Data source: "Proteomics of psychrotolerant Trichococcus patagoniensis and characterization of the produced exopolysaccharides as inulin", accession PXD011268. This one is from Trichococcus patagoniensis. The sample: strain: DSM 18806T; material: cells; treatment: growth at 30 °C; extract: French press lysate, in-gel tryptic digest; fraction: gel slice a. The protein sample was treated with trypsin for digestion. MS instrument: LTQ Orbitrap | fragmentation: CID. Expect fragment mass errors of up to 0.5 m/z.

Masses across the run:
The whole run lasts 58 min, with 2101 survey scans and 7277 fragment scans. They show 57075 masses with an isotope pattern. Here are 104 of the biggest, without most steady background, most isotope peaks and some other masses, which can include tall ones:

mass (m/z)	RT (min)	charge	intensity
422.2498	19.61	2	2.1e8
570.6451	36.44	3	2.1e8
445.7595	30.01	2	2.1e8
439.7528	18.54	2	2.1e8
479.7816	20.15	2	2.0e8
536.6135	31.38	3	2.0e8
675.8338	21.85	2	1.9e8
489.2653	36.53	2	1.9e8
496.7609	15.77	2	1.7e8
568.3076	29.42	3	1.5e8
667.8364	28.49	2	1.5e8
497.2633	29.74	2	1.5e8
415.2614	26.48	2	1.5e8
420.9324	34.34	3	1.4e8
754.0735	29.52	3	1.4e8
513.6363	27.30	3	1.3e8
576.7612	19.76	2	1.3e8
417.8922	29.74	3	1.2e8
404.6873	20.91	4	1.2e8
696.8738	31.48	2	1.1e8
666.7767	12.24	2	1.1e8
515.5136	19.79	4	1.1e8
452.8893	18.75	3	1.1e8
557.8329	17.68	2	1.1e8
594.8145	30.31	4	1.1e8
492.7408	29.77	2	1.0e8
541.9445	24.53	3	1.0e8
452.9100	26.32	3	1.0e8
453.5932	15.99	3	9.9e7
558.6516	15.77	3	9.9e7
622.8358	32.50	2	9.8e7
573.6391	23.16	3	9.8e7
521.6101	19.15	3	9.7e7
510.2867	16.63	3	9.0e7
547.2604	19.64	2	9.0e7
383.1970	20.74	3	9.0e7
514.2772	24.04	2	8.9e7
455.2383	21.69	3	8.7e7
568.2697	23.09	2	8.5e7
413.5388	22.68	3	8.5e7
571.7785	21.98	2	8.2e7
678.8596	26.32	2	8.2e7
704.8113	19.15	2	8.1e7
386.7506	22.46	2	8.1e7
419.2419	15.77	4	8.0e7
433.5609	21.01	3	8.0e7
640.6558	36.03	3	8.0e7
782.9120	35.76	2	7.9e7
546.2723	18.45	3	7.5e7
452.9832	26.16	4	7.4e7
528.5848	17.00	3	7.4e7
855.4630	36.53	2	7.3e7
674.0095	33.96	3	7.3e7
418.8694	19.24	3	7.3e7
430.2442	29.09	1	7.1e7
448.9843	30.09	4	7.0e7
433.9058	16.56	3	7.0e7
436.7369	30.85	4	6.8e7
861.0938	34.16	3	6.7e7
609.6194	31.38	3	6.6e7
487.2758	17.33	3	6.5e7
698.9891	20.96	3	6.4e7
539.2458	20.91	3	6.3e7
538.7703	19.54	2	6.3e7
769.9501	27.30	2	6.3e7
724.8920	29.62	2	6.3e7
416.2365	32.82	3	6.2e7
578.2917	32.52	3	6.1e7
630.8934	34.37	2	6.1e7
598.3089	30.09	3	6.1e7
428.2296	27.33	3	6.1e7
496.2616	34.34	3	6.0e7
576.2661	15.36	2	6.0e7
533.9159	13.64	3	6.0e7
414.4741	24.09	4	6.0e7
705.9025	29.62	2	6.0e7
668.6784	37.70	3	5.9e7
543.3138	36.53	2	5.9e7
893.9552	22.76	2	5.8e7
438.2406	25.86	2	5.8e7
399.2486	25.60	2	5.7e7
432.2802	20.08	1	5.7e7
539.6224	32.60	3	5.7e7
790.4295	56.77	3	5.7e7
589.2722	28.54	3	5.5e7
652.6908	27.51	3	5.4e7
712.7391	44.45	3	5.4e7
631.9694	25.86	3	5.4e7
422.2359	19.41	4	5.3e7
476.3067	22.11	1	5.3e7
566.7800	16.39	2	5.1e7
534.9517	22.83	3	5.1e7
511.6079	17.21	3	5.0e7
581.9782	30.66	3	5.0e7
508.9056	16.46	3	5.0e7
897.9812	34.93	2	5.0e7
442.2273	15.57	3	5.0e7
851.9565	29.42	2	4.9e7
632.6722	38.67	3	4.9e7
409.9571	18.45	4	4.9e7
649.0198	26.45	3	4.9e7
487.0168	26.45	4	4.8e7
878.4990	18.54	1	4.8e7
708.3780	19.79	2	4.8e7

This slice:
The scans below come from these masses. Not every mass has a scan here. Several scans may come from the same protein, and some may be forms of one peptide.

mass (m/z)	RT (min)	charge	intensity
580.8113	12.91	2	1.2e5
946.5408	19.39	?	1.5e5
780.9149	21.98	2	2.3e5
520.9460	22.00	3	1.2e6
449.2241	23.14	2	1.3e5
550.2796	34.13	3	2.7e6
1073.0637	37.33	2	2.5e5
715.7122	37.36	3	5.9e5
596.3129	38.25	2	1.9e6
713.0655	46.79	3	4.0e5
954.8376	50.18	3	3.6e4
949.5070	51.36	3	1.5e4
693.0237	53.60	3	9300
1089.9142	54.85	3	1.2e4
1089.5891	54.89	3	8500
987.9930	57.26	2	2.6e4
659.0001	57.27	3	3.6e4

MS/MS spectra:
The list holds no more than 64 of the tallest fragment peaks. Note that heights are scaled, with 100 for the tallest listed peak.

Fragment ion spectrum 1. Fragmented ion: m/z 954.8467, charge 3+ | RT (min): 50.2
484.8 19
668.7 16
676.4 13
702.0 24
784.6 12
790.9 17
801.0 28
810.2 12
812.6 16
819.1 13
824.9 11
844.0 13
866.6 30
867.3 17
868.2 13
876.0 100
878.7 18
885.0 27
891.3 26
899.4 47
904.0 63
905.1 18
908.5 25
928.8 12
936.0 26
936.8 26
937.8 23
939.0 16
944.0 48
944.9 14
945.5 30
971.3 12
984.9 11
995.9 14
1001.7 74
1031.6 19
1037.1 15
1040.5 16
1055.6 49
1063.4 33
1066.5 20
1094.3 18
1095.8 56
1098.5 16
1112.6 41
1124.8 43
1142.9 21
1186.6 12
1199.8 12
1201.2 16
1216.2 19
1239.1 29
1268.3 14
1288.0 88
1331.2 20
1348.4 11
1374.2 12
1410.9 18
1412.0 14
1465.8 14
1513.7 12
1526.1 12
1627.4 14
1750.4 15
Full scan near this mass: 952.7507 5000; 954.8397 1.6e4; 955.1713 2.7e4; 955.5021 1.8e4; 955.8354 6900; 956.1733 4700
Possible sequences:
* M[+15.9949]HMTGQVPAGNVLIDGIGVGDIGNIVLR (prob. 55%)
* MHM[+15.9949]TGQVPAGNVLIDGIGVGDIGNIVLR (prob. 45%)
The doubt is over which residue is modified.
Protein: Ribonuclease J (rnj, A0A2T5IRE2)
Fragment matches (best match): 702.0 [b6+]; 790.9 [b15++]; 801.0 [b7+]; 810.2 [b16-H2O++]; 812.6 [y16++]; 876.0 [b17++]; 899.4 [y8+]; 904.0 [b18++]; 1031.6 [y21++]; 1055.6 [y10+]; 1112.6 [y11+]; 1124.8 [b23++]; 1288.0 [b26++]

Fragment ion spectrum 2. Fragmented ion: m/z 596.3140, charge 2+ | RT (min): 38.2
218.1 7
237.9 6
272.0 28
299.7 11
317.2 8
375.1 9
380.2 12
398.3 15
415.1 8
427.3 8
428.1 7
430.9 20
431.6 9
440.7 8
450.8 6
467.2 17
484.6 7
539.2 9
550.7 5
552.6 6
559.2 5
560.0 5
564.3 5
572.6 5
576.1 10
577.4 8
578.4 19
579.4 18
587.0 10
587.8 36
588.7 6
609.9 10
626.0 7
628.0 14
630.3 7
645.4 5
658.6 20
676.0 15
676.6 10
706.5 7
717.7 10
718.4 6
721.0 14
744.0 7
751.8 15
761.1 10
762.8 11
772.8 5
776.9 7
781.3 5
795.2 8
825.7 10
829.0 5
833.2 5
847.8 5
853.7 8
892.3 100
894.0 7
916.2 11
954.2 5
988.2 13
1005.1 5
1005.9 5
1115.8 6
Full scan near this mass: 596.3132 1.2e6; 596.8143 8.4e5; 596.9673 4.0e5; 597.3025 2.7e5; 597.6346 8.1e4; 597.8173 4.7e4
Possible sequences:
* WIDFAQNIGK (prob. 99%)
Protein: Oligopeptidase F (C8U37_11454, A0A2T5IHP8)
Fragment matches: 272.0 [a2+]; 317.2 [y3+]; 415.1 [b3+]; 430.9 [y4+]; 559.2 [y5+]; 587.0 [parent-H2O++]; 744.0 [b6-NH3+]; 761.1 [b6+]; 892.3 [y8+]; 988.2 [b8+]

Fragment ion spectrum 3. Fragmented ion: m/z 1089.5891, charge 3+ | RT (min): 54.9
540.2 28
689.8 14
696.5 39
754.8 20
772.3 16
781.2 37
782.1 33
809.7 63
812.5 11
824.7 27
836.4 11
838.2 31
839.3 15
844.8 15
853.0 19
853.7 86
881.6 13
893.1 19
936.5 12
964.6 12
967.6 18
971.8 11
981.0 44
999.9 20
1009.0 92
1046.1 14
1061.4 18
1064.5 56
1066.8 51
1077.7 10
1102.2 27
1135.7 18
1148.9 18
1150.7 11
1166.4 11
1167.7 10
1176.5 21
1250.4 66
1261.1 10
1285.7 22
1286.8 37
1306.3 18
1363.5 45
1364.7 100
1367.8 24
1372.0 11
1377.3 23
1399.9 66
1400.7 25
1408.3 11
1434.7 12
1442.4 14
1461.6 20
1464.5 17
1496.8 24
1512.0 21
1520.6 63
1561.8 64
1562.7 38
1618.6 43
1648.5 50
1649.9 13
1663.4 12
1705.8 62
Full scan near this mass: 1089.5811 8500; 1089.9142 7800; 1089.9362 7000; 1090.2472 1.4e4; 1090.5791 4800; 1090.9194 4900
Possible sequences:
* NIQLAPEVEKALAQLSPTLDAPSAIYEQTR (prob. 99%)
Protein: Oligopeptidase F (C8U37_11454, A0A2T5IHP8)
Fragment matches: 540.2 [b5+]; 696.5 [y5+]; 781.2 [y14++]; 824.7 [y15++]; 853.7 [b16++]; 881.6 [y16++]; 893.1 [b17-H2O++]; 936.5 [y17-H2O++]; 967.6 [y8+]; 981.0 [y18++]; 1009.0 [b19++]; 1064.5 [y9+]; 1066.8 [b20++]; 1102.2 [b21++]; 1135.7 [y10+]; 1150.7 [b22++]; 1176.5 [b11-NH3+]; 1250.4 [y11+]; 1363.5 [y12+]; 1367.8 [b26++]; 1399.9 [y26++]; 1464.5 [y13+]; 1520.6 [y28++]; 1561.8 [y14+]; 1562.7 [y14+ 13C]; 1648.5 [y15+]; 1705.8 [b16+]

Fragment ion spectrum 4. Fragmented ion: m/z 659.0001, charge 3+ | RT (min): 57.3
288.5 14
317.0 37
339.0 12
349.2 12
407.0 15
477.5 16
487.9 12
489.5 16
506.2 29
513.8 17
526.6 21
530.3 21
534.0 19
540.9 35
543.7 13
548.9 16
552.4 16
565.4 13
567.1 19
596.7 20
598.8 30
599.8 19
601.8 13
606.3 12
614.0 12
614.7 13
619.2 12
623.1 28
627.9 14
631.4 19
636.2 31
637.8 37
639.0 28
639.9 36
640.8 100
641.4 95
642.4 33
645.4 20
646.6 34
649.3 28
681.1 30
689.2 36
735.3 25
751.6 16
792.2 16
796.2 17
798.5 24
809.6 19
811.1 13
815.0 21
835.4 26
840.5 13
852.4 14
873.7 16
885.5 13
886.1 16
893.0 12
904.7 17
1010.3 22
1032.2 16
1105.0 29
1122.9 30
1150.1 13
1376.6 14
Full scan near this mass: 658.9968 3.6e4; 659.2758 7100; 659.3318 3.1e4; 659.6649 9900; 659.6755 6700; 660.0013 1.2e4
Possible sequences:
* GFDSVIDYLLYGQEVTR (prob. 90%)
Protein: Oligopeptidase F (C8U37_11454, A0A2T5IHP8)
Fragment matches: 317.0 [y5++]; 407.0 [b4+]; 506.2 [b5+ or b9++]; 619.2 [b6+]; 689.2 [y6+]; 735.3 [y12++]; 852.4 [y7+]; 886.1 [y15++]; 1010.3 [b9+]

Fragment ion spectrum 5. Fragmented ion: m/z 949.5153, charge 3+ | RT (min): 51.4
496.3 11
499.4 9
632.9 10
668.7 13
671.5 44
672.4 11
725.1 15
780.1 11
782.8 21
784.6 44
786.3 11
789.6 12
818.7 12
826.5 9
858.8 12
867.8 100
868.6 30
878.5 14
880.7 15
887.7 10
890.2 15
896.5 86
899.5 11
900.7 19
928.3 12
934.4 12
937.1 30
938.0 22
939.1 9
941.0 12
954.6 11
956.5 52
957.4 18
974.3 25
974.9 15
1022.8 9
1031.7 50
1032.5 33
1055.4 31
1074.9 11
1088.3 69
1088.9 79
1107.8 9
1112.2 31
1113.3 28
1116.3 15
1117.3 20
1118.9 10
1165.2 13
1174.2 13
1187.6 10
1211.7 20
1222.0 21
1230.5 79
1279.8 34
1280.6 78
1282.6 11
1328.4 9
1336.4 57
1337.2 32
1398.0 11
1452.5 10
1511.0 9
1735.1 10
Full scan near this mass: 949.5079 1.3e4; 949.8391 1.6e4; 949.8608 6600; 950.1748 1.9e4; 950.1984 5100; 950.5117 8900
Possible sequences:
* MHMTGQVPAGNVLIDGIGVGDIGNIVLR (prob. 90%)
Protein: Ribonuclease J (rnj, A0A2T5IRE2)
Fragment matches: 668.7 [b13++]; 671.5 [y6+]; 672.4 [y6+ 13C]; 725.1 [b14++]; 782.8 [b15++]; 784.6 [y7+]; 858.8 [b17-H2O++]; 867.8 [b17++]; 896.5 [b18++]; 899.5 [y8+]; 937.1 [b19-H2O++]; 956.5 [y9+]; 957.4 [y9+ 13C]; 974.3 [b20++ or y20-H2O++]; 1031.7 [y21++]; 1055.4 [y10+]; 1088.9 [b22++]; 1112.2 [y11+]; 1117.3 [b23++]; 1174.2 [b24++ or y24++]; 1230.5 [b25++]; 1279.8 [b26++]; 1282.6 [y13+]; 1336.4 [b13+ or b27++]

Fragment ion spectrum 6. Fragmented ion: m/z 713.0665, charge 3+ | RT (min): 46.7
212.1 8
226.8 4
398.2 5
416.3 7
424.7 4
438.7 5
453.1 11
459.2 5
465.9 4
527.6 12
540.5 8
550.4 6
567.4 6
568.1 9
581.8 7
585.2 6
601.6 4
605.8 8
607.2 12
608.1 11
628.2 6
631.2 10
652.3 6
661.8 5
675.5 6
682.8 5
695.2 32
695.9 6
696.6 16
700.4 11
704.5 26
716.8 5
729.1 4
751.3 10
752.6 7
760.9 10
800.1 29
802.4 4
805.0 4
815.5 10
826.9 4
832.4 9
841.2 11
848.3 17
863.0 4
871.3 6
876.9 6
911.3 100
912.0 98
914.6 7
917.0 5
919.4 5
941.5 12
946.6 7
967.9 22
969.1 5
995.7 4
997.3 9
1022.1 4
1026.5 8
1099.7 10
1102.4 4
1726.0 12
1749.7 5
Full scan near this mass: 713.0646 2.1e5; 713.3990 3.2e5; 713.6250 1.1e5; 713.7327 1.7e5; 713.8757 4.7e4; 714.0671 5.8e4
Possible sequences: none found

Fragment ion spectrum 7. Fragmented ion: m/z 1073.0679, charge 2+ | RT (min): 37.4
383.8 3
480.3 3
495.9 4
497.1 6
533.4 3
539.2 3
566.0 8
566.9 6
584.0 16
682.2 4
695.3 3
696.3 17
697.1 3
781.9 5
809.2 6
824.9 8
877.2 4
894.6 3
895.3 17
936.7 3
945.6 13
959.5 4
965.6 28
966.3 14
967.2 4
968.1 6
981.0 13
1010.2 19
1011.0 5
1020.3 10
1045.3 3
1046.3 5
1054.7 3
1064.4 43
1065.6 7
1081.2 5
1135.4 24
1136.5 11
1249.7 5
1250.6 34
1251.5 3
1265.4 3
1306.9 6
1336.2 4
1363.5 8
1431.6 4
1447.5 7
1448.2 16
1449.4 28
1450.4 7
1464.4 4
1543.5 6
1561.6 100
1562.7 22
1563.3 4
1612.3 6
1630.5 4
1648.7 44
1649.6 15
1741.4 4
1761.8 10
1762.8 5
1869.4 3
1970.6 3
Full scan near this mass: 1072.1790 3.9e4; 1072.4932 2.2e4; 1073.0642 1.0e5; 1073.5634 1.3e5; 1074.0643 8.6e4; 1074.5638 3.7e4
Relative to scan 3, this peptide measures about 1121.62 Da lighter. The peaks in common include that scan's y10+, y11+, y12+, y13+, y14+, y15+, y15++ and y18++. Moved by the same mass: scan 3's b16+ to 584.0 (b6+ here).
Possible sequences:
* ALAQLSPTLDAPSAIYEQTR (prob. 99%)
Protein: Oligopeptidase F (C8U37_11454, A0A2T5IHP8)
Fragment matches: 480.3 [b5-NH3+]; 497.1 [b5+]; 566.0 [b6-H2O+]; 584.0 [b6+]; 682.2 [y12++]; 696.3 [y5+]; 809.2 [y6+]; 824.9 [y15++]; 877.2 [b9-H2O+]; 895.3 [b9+]; 945.6 [y17++]; 981.0 [y18++]; 1010.2 [b10+]; 1011.0 [b10+ 13C]; 1046.3 [y9-H2O+]; 1135.4 [y10+]; 1136.5 [y10+ 13C]; 1250.6 [y11+]; 1251.5 [y11+ 13C]; 1265.4 [b13+]; 1363.5 [y12+]; 1431.6 [b15-H2O+]; 1447.5 [y13-NH3+]; 1449.4 [b15+]; 1450.4 [b15+ 13C]; 1464.4 [y13+]; 1543.5 [y14-H2O+]; 1561.6 [y14+]; 1562.7 [y14+ 13C]; 1648.7 [y15+]; 1649.6 [y15+ 13C]; 1761.8 [y16+]; 1762.8 [y16+ 13C]

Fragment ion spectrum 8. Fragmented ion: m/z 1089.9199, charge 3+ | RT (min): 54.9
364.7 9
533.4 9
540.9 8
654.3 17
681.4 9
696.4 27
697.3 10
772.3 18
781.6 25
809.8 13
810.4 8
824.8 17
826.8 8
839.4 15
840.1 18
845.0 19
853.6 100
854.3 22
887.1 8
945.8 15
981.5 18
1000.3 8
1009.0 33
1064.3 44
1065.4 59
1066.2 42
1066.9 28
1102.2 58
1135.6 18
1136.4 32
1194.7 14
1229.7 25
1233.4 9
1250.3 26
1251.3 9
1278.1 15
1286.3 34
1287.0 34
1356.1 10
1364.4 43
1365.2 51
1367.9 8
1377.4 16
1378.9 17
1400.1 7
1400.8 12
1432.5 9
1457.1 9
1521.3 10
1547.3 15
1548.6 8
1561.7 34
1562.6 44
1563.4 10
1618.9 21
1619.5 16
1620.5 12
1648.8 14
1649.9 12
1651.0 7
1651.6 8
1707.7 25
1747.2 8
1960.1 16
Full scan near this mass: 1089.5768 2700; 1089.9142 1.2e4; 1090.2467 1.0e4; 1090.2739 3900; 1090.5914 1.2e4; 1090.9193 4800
Possible sequences:
* NIQLAPEVEKALAQLSPTLDAPSAIYEQTR picked at isotope +1 (prob. 60%)
* NIQ[+0.9840]LAPEVEKALAQLSPTLDAPSAIYEQTR (prob. 10%)
* N[+0.9840]IQLAPEVEKALAQLSPTLDAPSAIYEQTR (prob. 10%)
Protein: Oligopeptidase F (C8U37_11454, A0A2T5IHP8), if the peptide is right
Fragment matches (best match): 533.4 [y4+]; 654.3 [b12++]; 696.4 [y5+]; 697.3 [y5+ 13C]; 781.6 [y14++]; 809.8 [b15++]; 824.8 [y15++]; 853.6 [b16++]; 945.8 [y17++]; 981.5 [y18++]; 1000.3 [b19-H2O++]; 1009.0 [b19++]; 1064.3 [y9+]; 1066.9 [b20++]; 1102.2 [b21++]; 1135.6 [y10+]; 1229.7 [b24++]; 1233.4 [y11-NH3+]; 1286.3 [b25++]; 1364.4 [y25++]; 1367.9 [b26++]; 1400.1 [y26++]; 1432.5 [b27++]; 1561.7 [y14+]; 1618.9 [b15+]; 1648.8 [y15+]; 1649.9 [y15+ 13C]

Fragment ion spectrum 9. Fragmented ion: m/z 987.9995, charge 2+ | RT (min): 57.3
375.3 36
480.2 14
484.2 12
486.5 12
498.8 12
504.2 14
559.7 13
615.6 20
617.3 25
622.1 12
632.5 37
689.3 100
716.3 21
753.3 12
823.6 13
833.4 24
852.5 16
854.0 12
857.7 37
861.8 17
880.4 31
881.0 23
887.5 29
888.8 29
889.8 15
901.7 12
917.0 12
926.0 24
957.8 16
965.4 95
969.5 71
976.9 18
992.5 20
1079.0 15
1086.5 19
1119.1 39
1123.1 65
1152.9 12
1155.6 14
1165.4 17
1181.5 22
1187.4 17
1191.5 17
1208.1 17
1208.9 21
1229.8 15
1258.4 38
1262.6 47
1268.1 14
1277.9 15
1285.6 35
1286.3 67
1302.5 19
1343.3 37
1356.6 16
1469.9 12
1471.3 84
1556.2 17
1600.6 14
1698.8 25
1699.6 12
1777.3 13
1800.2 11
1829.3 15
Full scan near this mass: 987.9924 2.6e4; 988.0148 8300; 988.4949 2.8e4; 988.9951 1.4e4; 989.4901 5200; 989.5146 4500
Possible sequences:
* GFDSVIDYLLYGQEVTR (prob. 99%)
Protein: Oligopeptidase F (C8U37_11454, A0A2T5IHP8)
Fragment matches: 375.3 [y3+]; 504.2 [y4+]; 689.3 [y6+]; 852.5 [y7+]; 965.4 [y8+]; 1286.3 [b11+]; 1343.3 [b12+]; 1356.6 [y11+]; 1471.3 [b13+]; 1600.6 [b14+]

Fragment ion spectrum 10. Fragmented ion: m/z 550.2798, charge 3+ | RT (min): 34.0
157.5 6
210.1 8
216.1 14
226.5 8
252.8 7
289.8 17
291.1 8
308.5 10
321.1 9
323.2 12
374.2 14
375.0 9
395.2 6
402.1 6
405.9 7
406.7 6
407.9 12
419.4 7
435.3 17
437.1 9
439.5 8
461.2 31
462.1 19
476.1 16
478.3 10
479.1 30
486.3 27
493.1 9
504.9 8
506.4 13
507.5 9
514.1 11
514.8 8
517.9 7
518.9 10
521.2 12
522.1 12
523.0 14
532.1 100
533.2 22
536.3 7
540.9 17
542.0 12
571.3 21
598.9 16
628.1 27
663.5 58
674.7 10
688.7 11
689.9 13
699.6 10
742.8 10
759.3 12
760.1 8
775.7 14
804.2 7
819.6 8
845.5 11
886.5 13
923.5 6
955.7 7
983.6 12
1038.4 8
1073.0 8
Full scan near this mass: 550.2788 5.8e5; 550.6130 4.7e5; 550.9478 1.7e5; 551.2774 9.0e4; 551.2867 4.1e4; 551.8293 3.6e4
Possible sequences: unidentified

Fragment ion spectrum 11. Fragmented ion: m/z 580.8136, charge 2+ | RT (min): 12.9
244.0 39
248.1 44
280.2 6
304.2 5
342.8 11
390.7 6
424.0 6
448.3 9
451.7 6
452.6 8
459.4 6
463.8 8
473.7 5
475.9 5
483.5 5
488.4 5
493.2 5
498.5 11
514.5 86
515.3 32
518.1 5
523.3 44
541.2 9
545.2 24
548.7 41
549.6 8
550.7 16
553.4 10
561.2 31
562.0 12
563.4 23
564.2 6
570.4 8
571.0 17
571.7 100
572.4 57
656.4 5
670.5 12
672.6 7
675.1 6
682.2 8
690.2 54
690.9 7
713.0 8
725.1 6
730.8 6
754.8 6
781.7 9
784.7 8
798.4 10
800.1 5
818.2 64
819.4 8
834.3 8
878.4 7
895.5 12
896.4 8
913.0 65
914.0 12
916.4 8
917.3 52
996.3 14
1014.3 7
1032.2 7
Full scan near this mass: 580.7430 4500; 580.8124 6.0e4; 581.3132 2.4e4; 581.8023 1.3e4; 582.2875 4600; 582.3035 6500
Possible sequences:
* DQVKEIAETK (prob. 99%)
Protein: Large ribosomal subunit protein uL11 (rplK, A0A2T5IJA7)
Fragment matches: 244.0 [b2+]; 248.1 [y2+]; 342.8 [b3+]; 523.3 [y9++]; 561.2 [y5+]; 562.0 [y5+ 13C]; 571.7 [parent-H2O++]; 690.2 [y6+]; 713.0 [b6+]; 800.1 [y7-H2O+]; 818.2 [y7+]; 819.4 [y7+ 13C]; 913.0 [b8+]; 914.0 [b8+ 13C]; 917.3 [y8+]; 996.3 [b9-H2O+]; 1014.3 [b9+]

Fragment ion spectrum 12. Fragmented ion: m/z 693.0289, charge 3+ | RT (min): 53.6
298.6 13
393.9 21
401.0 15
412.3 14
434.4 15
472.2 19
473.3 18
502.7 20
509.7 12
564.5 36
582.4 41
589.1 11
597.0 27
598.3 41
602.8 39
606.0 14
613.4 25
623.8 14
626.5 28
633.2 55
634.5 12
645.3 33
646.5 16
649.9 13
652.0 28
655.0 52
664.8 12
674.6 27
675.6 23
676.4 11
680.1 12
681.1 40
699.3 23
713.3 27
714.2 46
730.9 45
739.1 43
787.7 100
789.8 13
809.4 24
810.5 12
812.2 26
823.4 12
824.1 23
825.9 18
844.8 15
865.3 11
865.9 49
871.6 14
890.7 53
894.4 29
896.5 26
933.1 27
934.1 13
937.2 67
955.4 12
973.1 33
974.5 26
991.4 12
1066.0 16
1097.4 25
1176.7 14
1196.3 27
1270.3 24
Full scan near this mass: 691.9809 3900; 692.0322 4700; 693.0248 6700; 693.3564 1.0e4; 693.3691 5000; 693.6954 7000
Possible sequences:
* TADQAGMIIPVVISVYEDR (prob. 90%)
Protein: Large ribosomal subunit protein uL11 (rplK, A0A2T5IJA7)
Fragment matches: 401.0 [y3-H2O+]; 582.4 [y4+]; 589.1 [y10++]; 645.3 [y11++]; 655.0 [b13++]; 681.1 [y5+]; 699.3 [b14++]; 894.4 [b17++]; 1097.4 [b11+]; 1176.7 [y10+]

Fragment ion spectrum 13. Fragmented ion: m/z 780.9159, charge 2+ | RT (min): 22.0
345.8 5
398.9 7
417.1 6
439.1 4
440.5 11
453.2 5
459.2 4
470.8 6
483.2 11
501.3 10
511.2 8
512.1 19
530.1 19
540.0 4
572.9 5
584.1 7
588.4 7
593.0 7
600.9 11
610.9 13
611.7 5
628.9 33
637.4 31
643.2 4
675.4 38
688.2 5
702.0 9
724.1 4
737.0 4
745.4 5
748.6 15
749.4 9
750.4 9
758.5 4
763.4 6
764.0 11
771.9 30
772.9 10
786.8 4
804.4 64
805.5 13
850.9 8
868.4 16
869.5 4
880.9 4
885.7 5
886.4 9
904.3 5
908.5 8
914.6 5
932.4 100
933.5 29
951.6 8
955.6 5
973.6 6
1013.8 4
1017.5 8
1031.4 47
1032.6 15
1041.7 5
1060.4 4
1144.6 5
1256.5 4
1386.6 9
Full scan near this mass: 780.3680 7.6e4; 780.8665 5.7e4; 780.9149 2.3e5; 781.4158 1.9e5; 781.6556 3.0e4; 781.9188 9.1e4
Possible sequences:
* ASEELVKESSNIVR (prob. 99%)
Protein: Ribonuclease J (rnj, A0A2T5IRE2)
Fragment matches: 417.1 [b4+]; 483.2 [y4-H2O+]; 501.3 [y4+]; 512.1 [b5-H2O+]; 530.1 [b5+]; 572.9 [y10++]; 588.4 [y5+]; 637.4 [y11++]; 675.4 [y6+]; 702.0 [y12++]; 745.4 [y13++]; 771.9 [parent-H2O++]; 804.4 [y7+]; 805.5 [y7+ 13C]; 868.4 [b8-H2O+]; 886.4 [b8+]; 932.4 [y8+]; 933.5 [y8+ 13C]; 955.6 [b9-H2O+]; 973.6 [b9+]; 1031.4 [y9+]; 1060.4 [b10+]; 1144.6 [y10+]; 1256.5 [y11-NH3+]; 1386.6 [b13+]

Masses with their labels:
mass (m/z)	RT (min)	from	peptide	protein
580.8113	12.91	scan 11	DQVKEIAETK	rplK
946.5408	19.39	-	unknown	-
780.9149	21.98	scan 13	ASEELVKESSNIVR	rnj
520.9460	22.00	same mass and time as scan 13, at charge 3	ASEELVKESSNIVR	rnj
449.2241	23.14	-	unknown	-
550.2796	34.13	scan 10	unknown	-
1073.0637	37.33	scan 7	ALAQLSPTLDAPSAIYEQTR	Oligopeptidase F (A0A2T5IHP8)
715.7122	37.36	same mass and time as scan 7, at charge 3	ALAQLSPTLDAPSAIYEQTR	Oligopeptidase F (A0A2T5IHP8)
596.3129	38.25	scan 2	WIDFAQNIGK	Oligopeptidase F (A0A2T5IHP8)
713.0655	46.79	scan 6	unknown	-
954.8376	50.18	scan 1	M[+15.9949]HMTGQVPAGNVLIDGIGVGDIGNIVLR (site uncertain)	rnj
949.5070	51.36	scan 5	MHMTGQVPAGNVLIDGIGVGDIGNIVLR	rnj
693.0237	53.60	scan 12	TADQAGMIIPVVISVYEDR	rplK
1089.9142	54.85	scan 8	NIQLAPEVEKALAQLSPTLDAPSAIYEQTR picked at isotope +1 (uncertain)	Oligopeptidase F (A0A2T5IHP8), if the peptide is right
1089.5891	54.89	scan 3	NIQLAPEVEKALAQLSPTLDAPSAIYEQTR	Oligopeptidase F (A0A2T5IHP8)
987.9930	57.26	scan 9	GFDSVIDYLLYGQEVTR	Oligopeptidase F (A0A2T5IHP8)
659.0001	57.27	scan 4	GFDSVIDYLLYGQEVTR	Oligopeptidase F (A0A2T5IHP8)

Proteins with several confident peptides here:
- Scans 1, 5 and 13: 2 peptides of Ribonuclease J (rnj, A0A2T5IRE2). These scans cover residues 426-453 and 493-506 of its 559 residues.
- Scans 2, 3, 4, 7 and 9: 4 peptides of Oligopeptidase F (C8U37_11454, A0A2T5IHP8). These scans cover residues 147-176, 249-265 and 348-357 of its 602 residues. Scan 8 may belong here too.
- Scans 11 and 12: 2 peptides of Large ribosomal subunit protein uL11 (rplK, A0A2T5IJA7). These scans cover residues 46-64 and 103-112 of its 141 residues.